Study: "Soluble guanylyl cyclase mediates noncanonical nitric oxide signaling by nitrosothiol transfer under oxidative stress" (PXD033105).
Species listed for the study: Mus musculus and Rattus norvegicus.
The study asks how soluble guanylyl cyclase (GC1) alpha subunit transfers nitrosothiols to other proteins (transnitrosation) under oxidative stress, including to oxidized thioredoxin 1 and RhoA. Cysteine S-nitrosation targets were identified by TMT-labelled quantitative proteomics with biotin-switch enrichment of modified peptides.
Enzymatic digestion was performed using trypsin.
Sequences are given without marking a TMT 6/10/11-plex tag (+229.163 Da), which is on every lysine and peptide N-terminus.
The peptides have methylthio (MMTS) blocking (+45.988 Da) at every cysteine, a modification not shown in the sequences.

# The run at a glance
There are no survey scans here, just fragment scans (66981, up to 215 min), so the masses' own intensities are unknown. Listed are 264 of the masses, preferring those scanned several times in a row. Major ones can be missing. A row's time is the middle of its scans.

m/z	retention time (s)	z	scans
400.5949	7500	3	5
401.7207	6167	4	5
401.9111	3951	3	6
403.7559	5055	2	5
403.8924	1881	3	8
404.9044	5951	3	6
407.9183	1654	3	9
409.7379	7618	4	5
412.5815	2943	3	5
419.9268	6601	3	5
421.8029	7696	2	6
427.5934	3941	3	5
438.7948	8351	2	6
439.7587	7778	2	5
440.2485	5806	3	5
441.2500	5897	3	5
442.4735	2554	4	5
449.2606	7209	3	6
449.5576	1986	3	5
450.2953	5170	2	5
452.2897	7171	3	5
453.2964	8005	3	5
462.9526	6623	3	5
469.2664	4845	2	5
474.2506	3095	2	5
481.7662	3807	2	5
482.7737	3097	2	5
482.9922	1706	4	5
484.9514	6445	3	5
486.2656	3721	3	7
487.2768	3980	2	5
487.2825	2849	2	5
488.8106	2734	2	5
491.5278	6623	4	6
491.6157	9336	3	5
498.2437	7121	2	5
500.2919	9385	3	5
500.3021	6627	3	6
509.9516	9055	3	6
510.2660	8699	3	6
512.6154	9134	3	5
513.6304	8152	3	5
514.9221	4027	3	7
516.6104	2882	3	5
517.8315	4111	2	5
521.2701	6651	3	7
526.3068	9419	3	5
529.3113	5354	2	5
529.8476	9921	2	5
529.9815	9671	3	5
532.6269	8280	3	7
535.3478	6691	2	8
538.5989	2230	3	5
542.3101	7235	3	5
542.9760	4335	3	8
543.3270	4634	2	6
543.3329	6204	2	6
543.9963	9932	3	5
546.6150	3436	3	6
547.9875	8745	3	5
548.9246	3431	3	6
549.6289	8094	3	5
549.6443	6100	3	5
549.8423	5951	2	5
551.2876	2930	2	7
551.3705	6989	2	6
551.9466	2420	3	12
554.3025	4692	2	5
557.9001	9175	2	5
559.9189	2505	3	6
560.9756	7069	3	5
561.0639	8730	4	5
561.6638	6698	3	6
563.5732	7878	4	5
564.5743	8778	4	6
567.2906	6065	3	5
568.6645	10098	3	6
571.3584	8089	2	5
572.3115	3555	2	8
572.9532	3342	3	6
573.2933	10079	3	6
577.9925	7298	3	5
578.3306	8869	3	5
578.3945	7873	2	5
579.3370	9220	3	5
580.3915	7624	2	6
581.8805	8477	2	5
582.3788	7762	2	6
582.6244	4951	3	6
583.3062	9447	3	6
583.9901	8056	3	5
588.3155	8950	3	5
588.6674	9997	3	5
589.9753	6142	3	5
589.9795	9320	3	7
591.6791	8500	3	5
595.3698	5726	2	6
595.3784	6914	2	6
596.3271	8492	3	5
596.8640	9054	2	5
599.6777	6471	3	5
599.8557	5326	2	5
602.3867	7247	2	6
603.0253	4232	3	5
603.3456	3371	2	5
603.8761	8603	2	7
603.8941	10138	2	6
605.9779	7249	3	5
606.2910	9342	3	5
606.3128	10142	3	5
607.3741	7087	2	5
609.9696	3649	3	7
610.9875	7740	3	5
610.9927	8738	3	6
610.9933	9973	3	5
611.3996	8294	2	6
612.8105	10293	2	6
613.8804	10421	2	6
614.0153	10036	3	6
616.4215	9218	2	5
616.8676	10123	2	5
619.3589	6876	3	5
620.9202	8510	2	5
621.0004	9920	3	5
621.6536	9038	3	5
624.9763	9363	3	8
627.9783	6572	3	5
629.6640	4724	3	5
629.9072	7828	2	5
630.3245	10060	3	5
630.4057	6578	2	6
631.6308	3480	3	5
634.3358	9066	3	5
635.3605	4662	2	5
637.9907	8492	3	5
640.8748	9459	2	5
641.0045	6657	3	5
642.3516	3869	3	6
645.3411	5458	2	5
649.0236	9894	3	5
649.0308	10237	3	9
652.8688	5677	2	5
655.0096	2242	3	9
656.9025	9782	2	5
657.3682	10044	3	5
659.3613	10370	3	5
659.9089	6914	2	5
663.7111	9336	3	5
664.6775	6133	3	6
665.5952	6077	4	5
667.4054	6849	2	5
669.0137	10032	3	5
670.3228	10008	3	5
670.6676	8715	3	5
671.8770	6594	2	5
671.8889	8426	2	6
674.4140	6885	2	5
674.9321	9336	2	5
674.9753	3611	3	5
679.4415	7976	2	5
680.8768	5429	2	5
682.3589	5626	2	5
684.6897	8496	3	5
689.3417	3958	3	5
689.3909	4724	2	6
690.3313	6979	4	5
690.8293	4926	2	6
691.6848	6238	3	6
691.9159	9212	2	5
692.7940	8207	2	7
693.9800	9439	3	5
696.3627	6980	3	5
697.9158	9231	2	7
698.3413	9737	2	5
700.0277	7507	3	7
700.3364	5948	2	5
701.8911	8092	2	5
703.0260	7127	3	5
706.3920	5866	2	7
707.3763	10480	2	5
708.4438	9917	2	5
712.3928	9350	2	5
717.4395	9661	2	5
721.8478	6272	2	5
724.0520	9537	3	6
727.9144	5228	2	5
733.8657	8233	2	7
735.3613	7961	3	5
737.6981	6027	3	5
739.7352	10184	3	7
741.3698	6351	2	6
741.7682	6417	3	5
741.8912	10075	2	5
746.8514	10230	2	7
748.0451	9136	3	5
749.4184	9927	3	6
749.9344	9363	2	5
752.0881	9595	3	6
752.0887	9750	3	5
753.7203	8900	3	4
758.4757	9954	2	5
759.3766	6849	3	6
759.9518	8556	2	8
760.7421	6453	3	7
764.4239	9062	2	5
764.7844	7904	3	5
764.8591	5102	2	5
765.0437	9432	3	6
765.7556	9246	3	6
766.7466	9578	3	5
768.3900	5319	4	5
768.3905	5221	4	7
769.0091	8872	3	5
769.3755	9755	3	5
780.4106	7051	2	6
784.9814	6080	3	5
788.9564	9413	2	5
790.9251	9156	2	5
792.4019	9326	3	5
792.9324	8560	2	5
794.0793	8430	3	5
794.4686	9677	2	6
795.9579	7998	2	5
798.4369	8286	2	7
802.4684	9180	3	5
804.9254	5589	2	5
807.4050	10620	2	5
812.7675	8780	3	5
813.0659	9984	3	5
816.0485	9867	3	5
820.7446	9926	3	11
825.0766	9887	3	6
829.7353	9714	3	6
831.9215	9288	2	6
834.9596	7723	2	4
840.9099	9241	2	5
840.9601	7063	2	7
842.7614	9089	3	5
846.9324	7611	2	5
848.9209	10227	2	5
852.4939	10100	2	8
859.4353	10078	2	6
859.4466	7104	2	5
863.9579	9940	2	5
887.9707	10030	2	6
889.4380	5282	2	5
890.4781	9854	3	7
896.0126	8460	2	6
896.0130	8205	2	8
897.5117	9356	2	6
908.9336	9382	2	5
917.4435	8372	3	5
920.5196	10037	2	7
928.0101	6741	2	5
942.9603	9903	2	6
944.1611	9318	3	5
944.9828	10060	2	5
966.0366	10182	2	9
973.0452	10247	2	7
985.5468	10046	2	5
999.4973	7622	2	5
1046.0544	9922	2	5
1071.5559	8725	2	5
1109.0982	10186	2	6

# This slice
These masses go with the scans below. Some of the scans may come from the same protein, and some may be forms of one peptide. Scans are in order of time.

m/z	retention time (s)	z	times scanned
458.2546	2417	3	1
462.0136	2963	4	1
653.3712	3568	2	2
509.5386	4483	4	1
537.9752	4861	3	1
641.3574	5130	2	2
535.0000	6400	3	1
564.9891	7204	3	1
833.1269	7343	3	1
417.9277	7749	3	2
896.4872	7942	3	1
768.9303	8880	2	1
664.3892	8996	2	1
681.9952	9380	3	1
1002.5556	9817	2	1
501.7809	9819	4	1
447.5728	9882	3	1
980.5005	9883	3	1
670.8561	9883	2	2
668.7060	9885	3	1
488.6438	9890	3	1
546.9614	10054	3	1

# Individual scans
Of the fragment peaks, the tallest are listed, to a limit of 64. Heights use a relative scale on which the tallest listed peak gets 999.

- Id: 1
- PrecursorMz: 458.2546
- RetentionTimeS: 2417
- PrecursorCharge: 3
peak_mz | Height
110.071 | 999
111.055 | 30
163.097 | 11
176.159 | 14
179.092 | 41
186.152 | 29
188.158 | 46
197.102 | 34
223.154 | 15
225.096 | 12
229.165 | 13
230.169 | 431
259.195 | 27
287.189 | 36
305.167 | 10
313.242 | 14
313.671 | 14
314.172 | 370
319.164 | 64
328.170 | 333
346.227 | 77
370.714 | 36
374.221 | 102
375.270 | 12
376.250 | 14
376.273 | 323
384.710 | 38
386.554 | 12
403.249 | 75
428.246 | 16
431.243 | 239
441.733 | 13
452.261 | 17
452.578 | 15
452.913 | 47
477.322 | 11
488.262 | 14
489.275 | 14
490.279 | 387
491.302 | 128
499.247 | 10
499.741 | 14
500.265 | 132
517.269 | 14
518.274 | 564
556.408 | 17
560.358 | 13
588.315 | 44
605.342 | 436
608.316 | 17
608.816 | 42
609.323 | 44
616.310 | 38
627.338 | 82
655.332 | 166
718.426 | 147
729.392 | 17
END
Fragment ions: y1 376.273, y2 491.302, y3 605.342, y4 718.426, y5++ 428.246, b1 287.189, b2 374.221, b3 431.243, b4 518.274, b5 655.332, b5++ 328.170, b6++ 384.710, b7++ 441.733, b8++ 499.247, y3-NH3 588.315, b5-H2O++ 319.164, a1 259.195, a2 346.227, a3 403.249, a4 490.279, a5 627.338, prec-NH3+++ 452.578, int SH-CO 197.102, int SH 225.096, immonium H 110.071, tag ion 230.169
Assignment: GSGSHLNDK
Match confidence: 0.99
Protein: Basigin (Bsg, P26453, Rattus norvegicus)

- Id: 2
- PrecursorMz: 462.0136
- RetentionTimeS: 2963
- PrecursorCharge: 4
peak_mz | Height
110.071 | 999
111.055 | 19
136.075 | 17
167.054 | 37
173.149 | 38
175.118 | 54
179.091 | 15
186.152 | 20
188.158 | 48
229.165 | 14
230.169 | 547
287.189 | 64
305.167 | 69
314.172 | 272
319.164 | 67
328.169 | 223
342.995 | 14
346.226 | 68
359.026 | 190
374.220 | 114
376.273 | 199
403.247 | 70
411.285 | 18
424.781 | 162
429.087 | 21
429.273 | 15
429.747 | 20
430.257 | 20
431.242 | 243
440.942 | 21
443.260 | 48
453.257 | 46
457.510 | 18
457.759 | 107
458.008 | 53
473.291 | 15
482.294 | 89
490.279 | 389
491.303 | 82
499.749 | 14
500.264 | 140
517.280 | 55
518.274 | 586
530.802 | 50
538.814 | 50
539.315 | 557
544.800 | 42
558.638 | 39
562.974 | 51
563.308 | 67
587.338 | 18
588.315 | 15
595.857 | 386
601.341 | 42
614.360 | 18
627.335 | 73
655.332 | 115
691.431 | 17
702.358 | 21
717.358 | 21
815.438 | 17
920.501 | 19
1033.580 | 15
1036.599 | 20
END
Against scan 1, this peptide measures about 472.28 Da heavier. Recurring here: that scan's b1, b2, b3, b4, b5, b5++, y1 and y2.
Fragment ions: y1 376.273, y2 491.303, y3++ 424.781, y4++ 482.294, y5++ 539.315, y6++ 595.857, y7+++ 443.260, b1 287.189, b2 374.220, b3 431.242, b4 518.274, b5 655.332, b5++ 328.169, y2-H2O 473.291, y5-NH3++ 530.802, y6-NH3++ 587.338, b4-H2O 500.264, b5-H2O++ 319.164, a2 346.226, a3 403.247, a4 490.279, a5 627.335, prec-H2O++++ 457.510, prec-NH3++++ 457.759, int DKD 588.315, int NDKD 702.358, immonium H 110.071, tag ion 230.169, prec-NH3++++ 13C 458.008
Assignment: GSGSHLNDKDK
Match confidence: 0.99
Protein: Basigin (Bsg, P26453, Rattus norvegicus)

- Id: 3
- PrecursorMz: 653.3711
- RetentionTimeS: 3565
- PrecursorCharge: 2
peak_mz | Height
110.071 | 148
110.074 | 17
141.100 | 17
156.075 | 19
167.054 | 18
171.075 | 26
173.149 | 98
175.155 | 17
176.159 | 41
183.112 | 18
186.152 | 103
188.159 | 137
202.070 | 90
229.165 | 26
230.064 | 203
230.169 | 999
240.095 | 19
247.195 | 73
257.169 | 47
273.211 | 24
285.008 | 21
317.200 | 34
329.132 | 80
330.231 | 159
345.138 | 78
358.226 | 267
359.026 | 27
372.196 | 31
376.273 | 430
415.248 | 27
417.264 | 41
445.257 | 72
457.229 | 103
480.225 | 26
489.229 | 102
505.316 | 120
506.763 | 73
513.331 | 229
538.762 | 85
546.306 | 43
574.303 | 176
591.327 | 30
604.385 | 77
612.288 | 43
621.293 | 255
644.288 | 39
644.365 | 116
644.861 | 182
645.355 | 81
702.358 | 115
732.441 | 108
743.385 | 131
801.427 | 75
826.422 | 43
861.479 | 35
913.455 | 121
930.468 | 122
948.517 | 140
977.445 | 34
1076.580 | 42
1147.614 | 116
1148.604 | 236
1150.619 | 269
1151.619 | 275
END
Fragment ions: y1 376.273, y2 505.316, y3 604.385, y4 732.441, y5 861.479, y6 948.517, b1 358.226, b2 445.257, b3 574.303, b4 702.358, b5 801.427, b6 930.468, a1 330.231, a2 417.264, a3 546.306, prec-H2O++ 644.365, prec-NH3++ 644.861, int SEQ 345.138, tag ion 230.169
Assignment: QSEQVEK
Match confidence: 0.99
Protein: Clathrin light chain B (Cltb, P08082, Rattus norvegicus)

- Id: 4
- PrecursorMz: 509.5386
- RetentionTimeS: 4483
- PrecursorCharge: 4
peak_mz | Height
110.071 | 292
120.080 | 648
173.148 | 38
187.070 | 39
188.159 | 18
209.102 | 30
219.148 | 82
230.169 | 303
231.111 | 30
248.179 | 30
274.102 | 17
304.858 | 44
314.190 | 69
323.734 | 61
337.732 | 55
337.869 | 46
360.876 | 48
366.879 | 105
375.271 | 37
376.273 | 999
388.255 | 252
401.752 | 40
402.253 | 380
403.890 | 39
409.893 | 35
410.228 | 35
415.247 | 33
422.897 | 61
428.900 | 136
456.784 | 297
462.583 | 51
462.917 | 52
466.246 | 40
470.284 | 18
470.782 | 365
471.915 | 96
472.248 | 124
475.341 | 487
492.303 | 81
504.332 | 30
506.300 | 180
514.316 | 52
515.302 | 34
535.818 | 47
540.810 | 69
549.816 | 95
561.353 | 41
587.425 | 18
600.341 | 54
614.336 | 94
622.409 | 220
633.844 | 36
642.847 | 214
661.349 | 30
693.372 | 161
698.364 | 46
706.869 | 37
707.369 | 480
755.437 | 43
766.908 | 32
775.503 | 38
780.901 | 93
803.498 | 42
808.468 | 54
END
Fragment ions: y1 376.273, y2 475.341, y3 622.409, y5 808.468, b1 587.425, b2++ 337.732, b3 803.498, b3++ 402.253, b4++ 470.782, b4+++ 314.190, b5++ 506.300, b5+++ 337.869, b6++ 549.816, b6+++ 366.879, b7++ 614.336, b7+++ 409.893, b8++ 642.847, b8+++ 428.900, b9++ 707.369, b9+++ 471.915, b10++ 780.901, b6-H2O++ 540.810, b8-H2O++ 633.844, b9-H2O++ 698.364, a3 775.503, int EG 187.070, int HA 209.102, int SEG 274.102, immonium H 110.071, immonium F 120.080, tag ion 230.169, b7+++ 13C 410.228, b9+++ 13C 472.248
Assignment: KSEHASEGEFVK
Match confidence: 0.99
Protein: Basigin (Bsg, P26453, Rattus norvegicus)

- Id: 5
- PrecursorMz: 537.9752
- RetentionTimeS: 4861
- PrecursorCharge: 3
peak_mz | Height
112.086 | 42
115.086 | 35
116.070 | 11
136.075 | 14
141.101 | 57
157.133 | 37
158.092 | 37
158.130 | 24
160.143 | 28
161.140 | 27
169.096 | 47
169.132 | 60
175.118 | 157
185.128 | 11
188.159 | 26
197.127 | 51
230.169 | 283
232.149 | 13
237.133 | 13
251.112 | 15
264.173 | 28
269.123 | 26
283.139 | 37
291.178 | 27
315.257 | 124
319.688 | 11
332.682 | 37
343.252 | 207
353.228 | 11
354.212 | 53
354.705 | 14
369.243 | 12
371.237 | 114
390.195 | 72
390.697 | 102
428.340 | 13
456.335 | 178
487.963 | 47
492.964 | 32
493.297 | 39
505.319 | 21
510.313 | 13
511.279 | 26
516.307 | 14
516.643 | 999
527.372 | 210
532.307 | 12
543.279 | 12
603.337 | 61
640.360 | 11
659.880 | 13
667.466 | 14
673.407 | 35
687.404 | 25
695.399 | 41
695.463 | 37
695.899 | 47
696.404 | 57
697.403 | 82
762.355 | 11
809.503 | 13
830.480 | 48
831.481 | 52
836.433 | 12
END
Fragment ions: y1 175.118, y3 371.237, y4++ 264.173, y9++ 543.279, b1 343.252, b2 456.335, b3 527.372, b5 695.463, b6 809.503, y1-NH3 158.092, y3-H2O 353.228, y3-NH3 354.212, y4-NH3 510.313, y5-H2O++ 319.688, y9-CH4SO++ 511.279, a1 315.257, a2 428.340, a5 667.466, prec-CH4SO+++ 516.643, int PAN 283.139, immonium R-NH3 112.086, tag ion 230.169
Assignment: IIAPANM[Oxidation]ERPVR
Match confidence: 0.99
Protein: Abl interactor 1 (Abi1, Q9QZM5, Rattus norvegicus)

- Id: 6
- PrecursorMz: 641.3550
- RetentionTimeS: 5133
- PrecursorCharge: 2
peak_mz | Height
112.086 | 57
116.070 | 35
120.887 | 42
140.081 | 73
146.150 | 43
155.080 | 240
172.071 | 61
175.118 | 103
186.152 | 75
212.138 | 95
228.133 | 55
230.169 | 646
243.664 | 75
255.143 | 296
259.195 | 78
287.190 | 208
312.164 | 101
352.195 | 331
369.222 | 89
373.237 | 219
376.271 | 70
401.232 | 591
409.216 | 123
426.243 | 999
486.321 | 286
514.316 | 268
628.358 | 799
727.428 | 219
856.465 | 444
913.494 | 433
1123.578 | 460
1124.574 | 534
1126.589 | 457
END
Fragment ions: y1 175.118, y3 369.222, y4 426.243, b1 287.190, b2 401.232, b3 514.316, b4 628.358, b5 727.428, b6 856.465, b7 913.494, y2-NH3 255.143, y3-NH3 352.195, y4-NH3 409.216, a1 259.195, a2 373.237, a3 486.321, int GP 155.080, int NI 228.133, immonium R-NH3 112.086, tag ion 230.169
Assignment: GNINVEGPPR
Match confidence: 0.99
Protein: Basigin (Bsg, P26453, Rattus norvegicus)

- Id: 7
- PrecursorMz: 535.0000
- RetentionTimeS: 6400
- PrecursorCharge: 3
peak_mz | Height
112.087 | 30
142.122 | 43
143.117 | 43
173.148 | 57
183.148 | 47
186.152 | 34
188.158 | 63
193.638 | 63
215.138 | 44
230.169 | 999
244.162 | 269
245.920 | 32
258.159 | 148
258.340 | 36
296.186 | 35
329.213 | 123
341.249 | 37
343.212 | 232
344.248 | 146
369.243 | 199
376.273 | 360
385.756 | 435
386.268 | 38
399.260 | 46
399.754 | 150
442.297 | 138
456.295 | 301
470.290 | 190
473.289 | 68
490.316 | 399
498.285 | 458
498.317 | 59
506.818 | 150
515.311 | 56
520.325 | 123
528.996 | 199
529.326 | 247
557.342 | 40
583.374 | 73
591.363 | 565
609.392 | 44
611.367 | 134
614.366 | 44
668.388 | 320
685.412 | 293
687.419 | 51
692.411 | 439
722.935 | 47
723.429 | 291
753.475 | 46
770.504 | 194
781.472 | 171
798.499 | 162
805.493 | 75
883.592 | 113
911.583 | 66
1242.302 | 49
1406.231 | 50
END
Fragment ions: y1 376.273, y2 490.316, y3 591.363, y3++ 296.186, y4 692.411, y5 805.493, b1 386.268, b1++ 193.638, b2 515.311, b2++ 258.159, b4 685.412, b4++ 343.212, b5 798.499, b5++ 399.754, b6 911.583, b6++ 456.295, b7++ 506.818, b8++ 557.342, b9++ 614.366, y2-NH3 473.289, b2-NH3 498.285, b3-NH3 611.367, b4-NH3 668.388, b5-NH3 781.472, a5 770.504, a6 883.592, prec-H2O+++ 528.996, prec-NH3+++ 529.326, int LT 215.138, immonium R-NH3 112.087, tag ion 230.169
Assignment: REIGILTTNK
Match confidence: 0.99
Protein: Abl interactor 1 (Abi1, Q9QZM5, Rattus norvegicus) (or a close relative)

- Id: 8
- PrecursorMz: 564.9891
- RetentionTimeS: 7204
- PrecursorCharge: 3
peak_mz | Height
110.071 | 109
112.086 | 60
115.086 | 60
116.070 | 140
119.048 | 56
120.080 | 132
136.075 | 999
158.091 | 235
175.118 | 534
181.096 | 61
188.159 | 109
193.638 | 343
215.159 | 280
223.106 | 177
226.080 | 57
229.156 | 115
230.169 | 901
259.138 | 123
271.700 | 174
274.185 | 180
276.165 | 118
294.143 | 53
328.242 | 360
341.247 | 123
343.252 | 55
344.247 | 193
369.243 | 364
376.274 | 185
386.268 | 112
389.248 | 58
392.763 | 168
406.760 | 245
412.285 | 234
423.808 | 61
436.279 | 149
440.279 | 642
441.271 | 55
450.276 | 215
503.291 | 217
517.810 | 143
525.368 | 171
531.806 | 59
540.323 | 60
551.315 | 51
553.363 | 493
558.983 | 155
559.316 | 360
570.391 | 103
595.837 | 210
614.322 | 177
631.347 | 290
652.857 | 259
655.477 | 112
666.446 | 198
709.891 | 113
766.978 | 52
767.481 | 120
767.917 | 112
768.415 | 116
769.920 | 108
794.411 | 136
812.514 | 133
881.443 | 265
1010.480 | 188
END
Fragment ions: y1 175.118, y2 276.165, y3 389.248, y4 503.291, y5 631.347, y6 794.411, y7 881.443, y8 1010.480, b1 386.268, b1++ 193.638, b2++ 229.156, b3 570.391, b5 812.514, b5++ 406.760, b6++ 450.276, b7++ 531.806, b8++ 595.837, b9++ 652.857, y1-NH3 158.091, y2-NH3 259.138, y5-NH3 614.322, b2-NH3 440.279, b3-NH3 553.363, b4-NH3 666.446, b6-H2O++ 441.271, prec-H2O+++ 558.983, prec-NH3+++ 559.316, immonium R-NH3 112.086, immonium Y 136.075, tag ion 230.169
Assignment: RALIESYQNLTR
Match confidence: 0.99
Protein: Abl interactor 1 (Abi1, Q9QZM5, Rattus norvegicus)

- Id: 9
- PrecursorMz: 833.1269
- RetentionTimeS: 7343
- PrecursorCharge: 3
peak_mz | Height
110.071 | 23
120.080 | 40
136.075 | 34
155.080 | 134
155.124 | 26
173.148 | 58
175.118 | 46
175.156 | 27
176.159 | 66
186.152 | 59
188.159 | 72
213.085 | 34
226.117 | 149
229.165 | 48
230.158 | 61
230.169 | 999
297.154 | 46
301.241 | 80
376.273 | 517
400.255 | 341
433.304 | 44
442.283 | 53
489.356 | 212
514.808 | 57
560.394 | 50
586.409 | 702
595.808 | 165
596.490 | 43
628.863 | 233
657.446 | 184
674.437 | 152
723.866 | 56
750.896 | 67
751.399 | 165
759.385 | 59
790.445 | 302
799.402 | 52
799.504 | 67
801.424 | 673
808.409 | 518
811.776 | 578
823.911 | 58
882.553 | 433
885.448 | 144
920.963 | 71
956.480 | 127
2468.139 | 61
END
Fragment ions: y1 376.273, y2 489.356, y3 586.409, y4 657.446, y7 882.553, b3 799.504, b3++ 400.255, b5++ 514.808, b7++ 628.863, b9++ 750.896, b10++ 808.409, b12++ 885.448, b13++ 920.963, b14++ 956.480, b10-H2O++ 799.402, int PG 155.080, int PD 213.085, int PGA 226.117, int PGAA 297.154, tag ion 230.169
Assignment: KPDQTLDEDDPGAAPLK
Match confidence: 0.99
Protein: Basigin (Bsg, P26453, Rattus norvegicus)

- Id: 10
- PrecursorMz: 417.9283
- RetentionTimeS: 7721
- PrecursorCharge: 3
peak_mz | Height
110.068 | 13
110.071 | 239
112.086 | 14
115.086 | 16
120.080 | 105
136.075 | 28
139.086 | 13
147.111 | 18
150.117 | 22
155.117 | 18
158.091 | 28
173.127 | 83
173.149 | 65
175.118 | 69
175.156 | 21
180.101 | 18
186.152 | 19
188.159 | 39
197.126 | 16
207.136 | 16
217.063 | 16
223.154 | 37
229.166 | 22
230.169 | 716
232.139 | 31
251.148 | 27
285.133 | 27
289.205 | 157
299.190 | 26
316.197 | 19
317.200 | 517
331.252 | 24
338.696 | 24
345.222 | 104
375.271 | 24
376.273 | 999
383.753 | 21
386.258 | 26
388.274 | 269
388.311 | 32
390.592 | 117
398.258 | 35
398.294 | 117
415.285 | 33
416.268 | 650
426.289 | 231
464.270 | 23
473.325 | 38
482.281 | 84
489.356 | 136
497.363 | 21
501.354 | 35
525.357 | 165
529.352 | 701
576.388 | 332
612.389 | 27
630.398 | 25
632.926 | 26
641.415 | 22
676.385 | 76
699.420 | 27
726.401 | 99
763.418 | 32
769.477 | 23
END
Fragment ions: y1 376.273, y2 489.356, y3 576.388, b1 317.200, b2 416.268, b3 529.352, b4 676.385, b5 763.418, b2-H2O 398.258, b4-CH4SO 612.389, b5-CH4SO 699.420, a1 289.205, a2 388.274, a3 501.354, tag ion 230.169
Assignment: SVLM[Oxidation]SLK
Match confidence: 0.99
Protein: Clathrin light chain B (Cltb, P08082, Rattus norvegicus)

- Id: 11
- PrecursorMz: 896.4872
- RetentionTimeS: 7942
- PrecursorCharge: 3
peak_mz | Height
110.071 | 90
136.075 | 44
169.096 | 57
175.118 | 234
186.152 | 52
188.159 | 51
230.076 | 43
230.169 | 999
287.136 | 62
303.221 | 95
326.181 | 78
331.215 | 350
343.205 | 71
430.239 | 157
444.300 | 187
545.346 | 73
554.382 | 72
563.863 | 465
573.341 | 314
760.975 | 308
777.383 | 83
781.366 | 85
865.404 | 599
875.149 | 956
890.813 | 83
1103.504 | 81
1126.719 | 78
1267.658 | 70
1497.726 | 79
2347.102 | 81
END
Fragment ions: y1 175.118, y3 343.205, y4 430.239, y14++ 781.366, b1 331.215, b2 444.300, b3 573.341, b6 1126.719, b6++ 563.863, b10++ 760.975, y3-NH3 326.181, y7-CH4SO 777.383, y10-CH4SO 1103.504, y14-CH4SO 1497.726, a1 303.221, a3 545.346, prec-CH4SO+++ 875.149, prec-NH3+++ 890.813, int PA 169.096, int ND 230.076, int PVK 554.382, immonium Y 136.075, tag ion 230.169
Assignment: TLEPVKPPTVPNDYM[Oxidation]TSPAR
Match confidence: 0.90
Protein: Abl interactor 1 (Abi1, Q9QZM5, Rattus norvegicus)

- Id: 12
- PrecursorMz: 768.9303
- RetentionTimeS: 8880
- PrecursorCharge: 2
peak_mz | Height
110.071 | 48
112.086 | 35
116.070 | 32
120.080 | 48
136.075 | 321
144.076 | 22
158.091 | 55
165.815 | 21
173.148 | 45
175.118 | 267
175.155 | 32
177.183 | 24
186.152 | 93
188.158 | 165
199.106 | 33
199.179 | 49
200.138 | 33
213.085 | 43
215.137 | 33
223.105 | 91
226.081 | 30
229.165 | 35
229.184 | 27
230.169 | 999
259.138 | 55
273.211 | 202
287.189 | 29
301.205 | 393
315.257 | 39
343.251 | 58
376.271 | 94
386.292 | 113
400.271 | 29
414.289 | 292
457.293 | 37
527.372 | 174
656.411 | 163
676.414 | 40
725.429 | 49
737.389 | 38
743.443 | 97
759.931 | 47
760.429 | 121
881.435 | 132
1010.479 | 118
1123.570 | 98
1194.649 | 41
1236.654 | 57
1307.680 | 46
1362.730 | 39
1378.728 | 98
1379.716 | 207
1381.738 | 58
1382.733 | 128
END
Compared with scan 8, this peptide measures about 156.10 Da lighter. Shared peaks include scan 8's y1, y7 and y8. Shifted by that mass: that scan's b3 to 414.289 (b2 here), b5 to 656.411 (b4 here).
Fragment ions: y1 175.118, y7 881.435, y8 1010.479, y9 1123.570, y10 1236.654, b1 301.205, b2 414.289, b3 527.372, b4 656.411, b5 743.443, b10 1362.730, y1-NH3 158.091, y2-NH3 259.138, b5-H2O 725.429, a1 273.211, a2 386.292, prec-H2O++ 759.931, int LT 215.137, immonium R-NH3 112.086, immonium Y 136.075, tag ion 230.169
Assignment: ALIESYQNLTR
Match confidence: 0.99
Protein: Abl interactor 1 (Abi1, Q9QZM5, Rattus norvegicus)

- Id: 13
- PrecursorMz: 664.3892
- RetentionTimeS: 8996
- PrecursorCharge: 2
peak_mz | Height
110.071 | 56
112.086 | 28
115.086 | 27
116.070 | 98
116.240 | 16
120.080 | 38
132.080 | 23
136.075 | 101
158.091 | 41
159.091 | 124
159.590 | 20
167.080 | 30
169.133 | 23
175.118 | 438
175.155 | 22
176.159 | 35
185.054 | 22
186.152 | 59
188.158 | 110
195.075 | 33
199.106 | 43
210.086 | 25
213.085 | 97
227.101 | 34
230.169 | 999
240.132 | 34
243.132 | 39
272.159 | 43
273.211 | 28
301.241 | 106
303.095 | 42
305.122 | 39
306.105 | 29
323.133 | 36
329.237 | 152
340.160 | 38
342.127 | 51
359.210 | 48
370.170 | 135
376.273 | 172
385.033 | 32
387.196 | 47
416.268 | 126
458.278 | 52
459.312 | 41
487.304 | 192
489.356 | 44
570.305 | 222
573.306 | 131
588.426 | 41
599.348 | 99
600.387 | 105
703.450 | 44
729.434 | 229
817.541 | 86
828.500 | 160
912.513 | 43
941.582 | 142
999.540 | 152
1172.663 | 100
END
Fragment ions: y1 175.118, y3 387.196, y5 599.348, y8 912.513, y9 999.540, b1 329.237, b2 416.268, b3 487.304, b4 600.387, b5 729.434, b6 828.500, b7 941.582, y1-NH3 158.091, y3-NH3 370.170, a1 301.241, a3 459.312, int SAL 272.159, immonium R-NH3 112.086, tag ion 230.169
Assignment: VSALEVLPDR
Match confidence: 0.99
Protein: Spindlin-1 (Spin1, Q4V8J7, Rattus norvegicus)

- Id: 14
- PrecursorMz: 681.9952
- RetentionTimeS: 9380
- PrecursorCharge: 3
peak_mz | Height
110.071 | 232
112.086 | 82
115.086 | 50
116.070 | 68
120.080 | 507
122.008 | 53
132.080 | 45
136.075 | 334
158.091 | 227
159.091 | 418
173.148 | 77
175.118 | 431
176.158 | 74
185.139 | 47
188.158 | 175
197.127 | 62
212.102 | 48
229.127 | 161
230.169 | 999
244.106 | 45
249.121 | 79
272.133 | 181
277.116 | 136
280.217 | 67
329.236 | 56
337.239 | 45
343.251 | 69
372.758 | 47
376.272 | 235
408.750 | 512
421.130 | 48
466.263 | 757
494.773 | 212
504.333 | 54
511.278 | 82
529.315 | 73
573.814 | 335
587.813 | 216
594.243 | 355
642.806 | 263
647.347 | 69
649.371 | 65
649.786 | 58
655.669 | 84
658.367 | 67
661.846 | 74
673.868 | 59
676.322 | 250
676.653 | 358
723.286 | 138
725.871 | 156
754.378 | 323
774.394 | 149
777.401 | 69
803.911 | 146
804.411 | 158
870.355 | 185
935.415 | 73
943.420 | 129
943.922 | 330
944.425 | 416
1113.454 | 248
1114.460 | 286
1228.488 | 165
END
Fragment ions: y1 175.118, y5 594.243, y6 723.286, y7 870.355, y9 1113.454, y10 1228.488, b3++ 408.750, b4++ 466.263, b5++ 494.773, b6++ 587.813, b8++ 725.871, b9++ 754.378, b10++ 803.911, y1-NH3 158.091, y2-NH3 272.133, y3-NH3 421.130, prec-NH3+++ 676.322, int GW 244.106, int FE-CO 249.121, int FE 277.116, immonium R-NH3 112.086, immonium F 120.080, immonium W 159.091, tag ion 230.169, prec-NH3+++ 13C 676.653, b10++ 13C 804.411, y9 13C 1114.460
Assignment: KNDDGWFEGVCNR
Match confidence: 0.99
Protein: Abl interactor 1 (Abi1, Q9QZM5, Rattus norvegicus)

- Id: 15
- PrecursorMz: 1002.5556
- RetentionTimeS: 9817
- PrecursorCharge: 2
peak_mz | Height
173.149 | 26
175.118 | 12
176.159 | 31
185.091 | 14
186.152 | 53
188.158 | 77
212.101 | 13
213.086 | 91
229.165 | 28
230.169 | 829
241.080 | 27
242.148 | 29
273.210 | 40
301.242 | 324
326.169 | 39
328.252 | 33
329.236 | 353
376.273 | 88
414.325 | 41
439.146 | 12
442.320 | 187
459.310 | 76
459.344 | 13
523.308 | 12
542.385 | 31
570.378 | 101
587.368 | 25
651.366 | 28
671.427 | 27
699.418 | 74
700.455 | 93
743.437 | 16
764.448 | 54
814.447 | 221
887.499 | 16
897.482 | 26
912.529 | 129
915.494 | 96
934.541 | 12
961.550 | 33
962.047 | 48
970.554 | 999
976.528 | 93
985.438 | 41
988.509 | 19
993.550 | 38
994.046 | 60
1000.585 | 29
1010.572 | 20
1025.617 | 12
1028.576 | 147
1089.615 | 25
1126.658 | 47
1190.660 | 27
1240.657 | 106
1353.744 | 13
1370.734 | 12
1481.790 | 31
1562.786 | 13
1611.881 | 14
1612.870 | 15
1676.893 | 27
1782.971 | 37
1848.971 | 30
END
Fragment ions: y1 376.273, y2 523.308, y3 651.366, y4 764.448, y6 976.528, y7 1089.615, y8 1190.660, y11 1562.786, b1 329.236, b2 442.320, b3 570.378, b4 699.418, b5 814.447, b6 915.494, b7 1028.576, b9 1240.657, b10 1353.744, b11 1481.790, y2-CH4SO 459.310, y3-CH4SO 587.368, y4-CH4SO 700.455, y6-CH4SO 912.529, y7-CH4SO 1025.617, y8-CH4SO 1126.658, y10-CH4SO 1370.734, b6-H2O 897.482, b7-H2O 1010.572, a1 301.242, a2 414.325, a3 542.385, a4 671.427, a6 887.499, a7 1000.585, prec-CH4SO++ 970.554, prec-H2O++ 993.550, prec-NH3++ 994.046, int PD-CO 185.091, int PD 213.086, int LQ 242.148, int LPD 326.169, tag ion 230.169
Assignment: VLQEDTLPDLQM[Oxidation]K
Match confidence: 0.99
Protein: Basigin (Bsg, P26453, Rattus norvegicus)

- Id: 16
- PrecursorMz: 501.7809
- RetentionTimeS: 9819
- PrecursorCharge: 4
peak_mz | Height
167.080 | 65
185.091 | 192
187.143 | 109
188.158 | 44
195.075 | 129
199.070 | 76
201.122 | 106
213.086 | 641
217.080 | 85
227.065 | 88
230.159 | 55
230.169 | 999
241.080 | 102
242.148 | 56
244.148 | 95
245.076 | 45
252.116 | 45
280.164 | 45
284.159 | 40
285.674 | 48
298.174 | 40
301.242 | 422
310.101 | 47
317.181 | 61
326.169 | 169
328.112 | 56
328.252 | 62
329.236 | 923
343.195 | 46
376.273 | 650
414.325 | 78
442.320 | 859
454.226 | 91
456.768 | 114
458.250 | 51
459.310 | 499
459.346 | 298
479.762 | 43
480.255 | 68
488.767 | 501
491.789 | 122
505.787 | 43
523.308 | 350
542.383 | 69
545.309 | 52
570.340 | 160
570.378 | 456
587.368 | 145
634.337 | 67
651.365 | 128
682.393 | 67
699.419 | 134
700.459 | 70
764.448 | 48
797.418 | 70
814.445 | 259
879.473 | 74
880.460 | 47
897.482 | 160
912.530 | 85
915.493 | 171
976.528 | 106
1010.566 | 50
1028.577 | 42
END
The same neutral mass as scan 15, at another charge and at about the same time. Recurring here: scan 15's b5, b6, b7, y1, y2, y3, y4 and y6.
Fragment ions: y1 376.273, y2 523.308, y3 651.365, y4 764.448, y5 879.473, y6 976.528, y6++ 488.767, y7++ 545.309, b1 329.236, b2 442.320, b3 570.378, b4 699.419, b5 814.445, b6 915.493, b7 1028.577, y2-CH4SO 459.310, y3-CH4SO 587.368, y3-NH3 634.337, y6-CH4SO 912.530, y6-CH4SO++ 456.768, y6-H2O++ 479.762, y6-NH3++ 480.255, b4-NH3 682.393, b5-NH3 797.418, b6-H2O 897.482, b7-H2O 1010.566, a1 301.242, a2 414.325, a3 542.383, int PD-CO 185.091, int DT-H2O 199.070, int PD 213.086, int DT 217.080, int ED-H2O 227.065, int LQ 242.148, int ED 245.076, int LPD 326.169, int PDLQ 454.226, tag ion 230.169
Assignment: VLQEDTLPDLQM[Oxidation]K
Match confidence: 0.99
Protein: Basigin (Bsg, P26453, Rattus norvegicus)

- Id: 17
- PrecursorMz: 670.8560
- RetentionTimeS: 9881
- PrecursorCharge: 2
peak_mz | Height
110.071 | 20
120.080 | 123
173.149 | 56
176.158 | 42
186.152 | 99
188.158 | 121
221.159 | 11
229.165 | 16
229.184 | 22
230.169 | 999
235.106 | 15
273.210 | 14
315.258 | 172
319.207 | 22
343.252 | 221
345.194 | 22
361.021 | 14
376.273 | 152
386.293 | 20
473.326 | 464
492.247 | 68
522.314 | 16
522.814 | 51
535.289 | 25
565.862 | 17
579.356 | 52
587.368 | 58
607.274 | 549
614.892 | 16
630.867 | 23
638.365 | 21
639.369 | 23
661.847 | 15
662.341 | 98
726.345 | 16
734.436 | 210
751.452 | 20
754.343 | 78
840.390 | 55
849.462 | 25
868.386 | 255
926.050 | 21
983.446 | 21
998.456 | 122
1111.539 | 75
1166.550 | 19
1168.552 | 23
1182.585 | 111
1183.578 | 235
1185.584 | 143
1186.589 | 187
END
Fragment ions: y1 376.273, y2 473.326, y3 587.368, y4 734.436, y5 849.462, y6 998.456, b1 343.252, b2 492.247, b3 607.274, b4 754.343, b5 868.386, a1 315.258, a4 726.345, a5 840.390, prec-H2O++ 661.847, prec-NH3++ 662.341, immonium F 120.080, tag ion 230.169
Assignment: LCDFNPK
Match confidence: 0.99
Protein: Clathrin light chain B (Cltb, P08082, Rattus norvegicus) (or a close relative)

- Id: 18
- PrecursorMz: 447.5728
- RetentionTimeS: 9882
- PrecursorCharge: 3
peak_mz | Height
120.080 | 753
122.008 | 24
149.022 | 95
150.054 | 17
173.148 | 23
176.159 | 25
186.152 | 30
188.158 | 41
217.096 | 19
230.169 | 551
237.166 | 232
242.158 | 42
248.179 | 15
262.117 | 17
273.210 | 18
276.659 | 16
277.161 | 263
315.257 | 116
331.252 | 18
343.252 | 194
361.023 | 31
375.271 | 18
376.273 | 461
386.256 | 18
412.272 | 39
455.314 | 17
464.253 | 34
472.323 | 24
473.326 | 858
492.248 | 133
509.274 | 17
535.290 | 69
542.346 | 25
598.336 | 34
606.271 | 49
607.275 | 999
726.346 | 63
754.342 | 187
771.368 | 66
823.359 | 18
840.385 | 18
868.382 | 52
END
Same neutral mass as scan 17, at another charge and at about the same time. Shared peaks include that scan's b1, b2, b3, b4, b5, y1 and y2.
Fragment ions: y1 376.273, y2 473.326, y2++ 237.166, b1 343.252, b2 492.248, b3 607.275, b4 754.342, b5 868.382, y2-H2O 455.314, a1 315.257, a2 464.253, a4 726.346, a5 840.385, int FN 262.117, immonium F 120.080, tag ion 230.169
Assignment: LCDFNPK
Match confidence: 0.99
Protein: Clathrin light chain B (Cltb, P08082, Rattus norvegicus) (or a close relative)

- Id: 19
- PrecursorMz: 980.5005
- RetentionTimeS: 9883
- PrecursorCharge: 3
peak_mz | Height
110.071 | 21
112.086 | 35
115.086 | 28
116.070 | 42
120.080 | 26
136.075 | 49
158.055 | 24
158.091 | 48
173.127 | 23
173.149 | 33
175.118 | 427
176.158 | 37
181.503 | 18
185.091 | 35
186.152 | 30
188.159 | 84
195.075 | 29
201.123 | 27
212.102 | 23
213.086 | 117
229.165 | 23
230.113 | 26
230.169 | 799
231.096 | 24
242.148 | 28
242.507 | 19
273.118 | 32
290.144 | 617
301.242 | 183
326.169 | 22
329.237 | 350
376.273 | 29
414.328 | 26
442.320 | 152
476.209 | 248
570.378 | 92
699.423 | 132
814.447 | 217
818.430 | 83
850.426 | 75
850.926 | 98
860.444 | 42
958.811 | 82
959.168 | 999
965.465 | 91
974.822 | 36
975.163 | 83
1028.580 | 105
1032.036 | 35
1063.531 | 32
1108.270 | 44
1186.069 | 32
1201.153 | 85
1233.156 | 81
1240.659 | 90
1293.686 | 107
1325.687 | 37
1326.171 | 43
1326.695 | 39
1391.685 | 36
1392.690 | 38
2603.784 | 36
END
Relative to scan 15, this peptide measures about 935.38 Da heavier. Recurring here: scan 15's b1, b2, b3, b4, b5, b7 and b9.
Fragment ions: y1 175.118, y2 290.144, y4 476.209, y12++ 850.426, y16++ 1063.531, b1 329.237, b2 442.320, b3 570.378, b4 699.423, b5 814.447, b7 1028.580, b9 1240.659, b19++ 1325.687, y1-NH3 158.091, y2-NH3 273.118, y12-CH4SO++ 818.430, a1 301.242, a2 414.328, prec-CH4SO+++ 959.168, prec-NH3+++ 974.822, int TV-CO 173.127, int PD-CO 185.091, int TV 201.123, int PD 213.086, int LQ 242.148, int LPD 326.169, immonium R-NH3 112.086, immonium Y 136.075, tag ion 230.169, y12++ 13C 850.926, prec-NH3+++ 13C 975.163
Assignment: VLQEDTLPDLQM[Oxidation]KYTVDADDR
Match confidence: 0.99
Protein: Basigin (Bsg, P26453, Rattus norvegicus)

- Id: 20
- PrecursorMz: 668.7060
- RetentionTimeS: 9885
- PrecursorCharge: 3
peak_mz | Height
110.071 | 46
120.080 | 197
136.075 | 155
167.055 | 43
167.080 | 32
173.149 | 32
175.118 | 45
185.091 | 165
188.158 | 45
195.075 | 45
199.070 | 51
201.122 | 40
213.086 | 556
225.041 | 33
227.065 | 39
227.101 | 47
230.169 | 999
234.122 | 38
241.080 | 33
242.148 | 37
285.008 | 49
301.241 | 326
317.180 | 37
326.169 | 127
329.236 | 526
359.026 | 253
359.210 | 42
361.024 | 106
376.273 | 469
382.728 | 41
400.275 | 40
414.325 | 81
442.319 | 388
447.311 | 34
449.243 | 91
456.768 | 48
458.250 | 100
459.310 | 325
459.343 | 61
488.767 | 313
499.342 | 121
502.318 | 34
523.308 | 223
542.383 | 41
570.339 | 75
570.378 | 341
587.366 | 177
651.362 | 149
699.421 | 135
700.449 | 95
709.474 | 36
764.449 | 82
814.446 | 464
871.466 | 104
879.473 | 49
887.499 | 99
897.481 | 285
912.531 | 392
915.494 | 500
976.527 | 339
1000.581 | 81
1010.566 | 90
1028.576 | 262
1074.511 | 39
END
The same neutral mass as scan 15, in a different charge state. Shared peaks include scan 15's b5, b6, b7, y1, y2, y3, y4 and y6.
Fragment ions: y1 376.273, y2 523.308, y3 651.362, y4 764.449, y4++ 382.728, y5 879.473, y6 976.527, y6++ 488.767, b1 329.236, b2 442.319, b3 570.378, b4 699.421, b5 814.446, b6 915.494, b7 1028.576, y2-CH4SO 459.310, y3-CH4SO 587.366, y4-CH4SO 700.449, y6-CH4SO 912.531, y6-CH4SO++ 456.768, b6-H2O 897.481, b7-H2O 1010.566, a1 301.241, a2 414.325, a3 542.383, a6 887.499, a7 1000.581, int PD-CO 185.091, int PD 213.086, int LQ 242.148, int LPD 326.169, tag ion 230.169
Assignment: VLQEDTLPDLQM[Oxidation]K
Match confidence: 0.99
Protein: Basigin (Bsg, P26453, Rattus norvegicus)

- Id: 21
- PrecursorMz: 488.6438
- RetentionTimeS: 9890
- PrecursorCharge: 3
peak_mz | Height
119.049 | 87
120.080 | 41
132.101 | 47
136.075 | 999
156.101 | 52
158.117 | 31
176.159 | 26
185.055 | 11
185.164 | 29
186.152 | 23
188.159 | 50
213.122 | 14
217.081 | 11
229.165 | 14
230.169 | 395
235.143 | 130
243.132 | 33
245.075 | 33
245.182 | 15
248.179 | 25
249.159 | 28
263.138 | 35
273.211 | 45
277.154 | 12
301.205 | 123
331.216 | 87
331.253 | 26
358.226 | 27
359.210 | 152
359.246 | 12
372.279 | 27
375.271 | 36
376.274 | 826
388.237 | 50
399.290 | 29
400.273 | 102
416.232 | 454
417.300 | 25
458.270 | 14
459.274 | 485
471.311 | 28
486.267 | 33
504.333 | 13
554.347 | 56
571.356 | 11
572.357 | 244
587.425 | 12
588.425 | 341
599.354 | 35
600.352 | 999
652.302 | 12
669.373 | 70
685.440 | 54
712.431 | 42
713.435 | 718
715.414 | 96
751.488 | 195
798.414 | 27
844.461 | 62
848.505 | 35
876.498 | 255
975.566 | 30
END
Fragment ions: y1 376.274, y2++ 245.182, y3 588.425, y4 751.488, b1 359.210, b2 416.232, b4 600.352, b5 713.435, b6 876.498, b7 975.566, y1-NH3 359.246, a1 331.216, a2 388.237, a3 459.274, a4 572.357, a5 685.440, a6 848.505, int YV-CO 235.143, int IY-CO 249.159, int YV 263.138, int IY 277.154, immonium Y 136.075, tag ion 230.169
Assignment: EGAIIYVIK
Match confidence: 0.99
Protein: Abl interactor 1 (Abi1, Q9QZM5, Rattus norvegicus) (or a close relative)

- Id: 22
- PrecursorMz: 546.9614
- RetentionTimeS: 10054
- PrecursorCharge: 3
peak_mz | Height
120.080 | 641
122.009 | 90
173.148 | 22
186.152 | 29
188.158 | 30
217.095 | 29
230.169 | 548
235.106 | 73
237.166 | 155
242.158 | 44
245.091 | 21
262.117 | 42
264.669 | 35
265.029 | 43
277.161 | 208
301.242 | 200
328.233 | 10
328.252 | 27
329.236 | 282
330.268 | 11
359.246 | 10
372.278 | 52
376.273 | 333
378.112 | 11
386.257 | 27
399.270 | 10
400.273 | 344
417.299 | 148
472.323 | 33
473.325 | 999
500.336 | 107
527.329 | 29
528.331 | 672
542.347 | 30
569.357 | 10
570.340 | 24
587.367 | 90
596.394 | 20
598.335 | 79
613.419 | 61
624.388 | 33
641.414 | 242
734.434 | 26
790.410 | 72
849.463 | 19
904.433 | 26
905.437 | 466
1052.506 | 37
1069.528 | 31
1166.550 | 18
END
Compared with scan 17, the neutral mass is about 298.16 Da heavier. The peaks in common include that scan's y1, y2, y3, y4 and y5. Moved by the same mass: that scan's b1 to 641.414 (b4 here), b2 to 790.410 (b5 here), b3 to 905.437 (b6 here), b4 to 1052.506 (b7 here), b5 to 1166.550 (b8 here).
Fragment ions: y1 376.273, y2 473.325, y2++ 237.166, y3 587.367, y4 734.434, y5 849.463, b1 329.236, b2 400.273, b3 528.331, b4 641.414, b5 790.410, b6 905.437, b7 1052.506, b8 1166.550, y1-NH3 359.246, y3-H2O 569.357, y3-NH3 570.340, b4-NH3 624.388, a1 301.242, a2 372.278, a3 500.336, a4 613.419, int FN 262.117, int CD 265.029, int LCD 378.112, immonium F 120.080, tag ion 230.169
Assignment: VAQLCDFNPK
Match confidence: 0.99
Protein: Clathrin light chain B (Cltb, P08082, Rattus norvegicus)

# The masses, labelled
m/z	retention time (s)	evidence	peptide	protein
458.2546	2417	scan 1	GSGSHLNDK	Bsg
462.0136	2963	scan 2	GSGSHLNDKDK	Bsg
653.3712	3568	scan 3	QSEQVEK	Cltb
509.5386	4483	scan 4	KSEHASEGEFVK	Bsg
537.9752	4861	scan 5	IIAPANM[Oxidation]ERPVR	Abi1
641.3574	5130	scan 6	GNINVEGPPR	Bsg
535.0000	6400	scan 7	REIGILTTNK	Abi1 (or a close relative)
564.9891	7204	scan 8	RALIESYQNLTR	Abi1
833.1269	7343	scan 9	KPDQTLDEDDPGAAPLK	Bsg
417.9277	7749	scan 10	SVLM[Oxidation]SLK	Cltb
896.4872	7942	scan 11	TLEPVKPPTVPNDYM[Oxidation]TSPAR	Abi1
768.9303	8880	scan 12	ALIESYQNLTR	Abi1
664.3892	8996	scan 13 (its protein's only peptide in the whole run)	VSALEVLPDR	Spin1 (rests on one peptide)
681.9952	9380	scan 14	KNDDGWFEGVCNR	Abi1
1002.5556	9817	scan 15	VLQEDTLPDLQM[Oxidation]K	Bsg
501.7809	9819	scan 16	VLQEDTLPDLQM[Oxidation]K	Bsg
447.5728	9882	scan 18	LCDFNPK	Cltb (or a close relative)
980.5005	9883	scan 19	VLQEDTLPDLQM[Oxidation]KYTVDADDR	Bsg
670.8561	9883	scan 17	LCDFNPK	Cltb (or a close relative)
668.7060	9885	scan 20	VLQEDTLPDLQM[Oxidation]K	Bsg
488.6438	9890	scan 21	EGAIIYVIK	Abi1 (or a close relative)
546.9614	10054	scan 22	VAQLCDFNPK	Cltb

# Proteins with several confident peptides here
- Scans 1, 2, 4, 6, 9, 15, 16, 19 and 20: 7 peptides of Basigin (Bsg, P26453, Rattus norvegicus). These scans cover residues 177-197, 213-222, 228-239 and 353-380 of its 388 residues.
- Scans 3, 10, 17, 18 and 22: 4 peptides of Clathrin light chain B (Cltb, P08082, Rattus norvegicus). These scans cover residues 143-149, 195-204 and 217-223 of its 229 residues. 1 of the peptides could also come from a close relative.
- Scans 5, 7, 8, 11, 12, 14 and 21: 7 peptides of Abl interactor 1 (Abi1, Q9QZM5, Rattus norvegicus). These scans cover residues 17-28, 107-116, 124-135, 195-214 and 437-458 of its 476 residues. 2 of the peptides could also come from a close relative.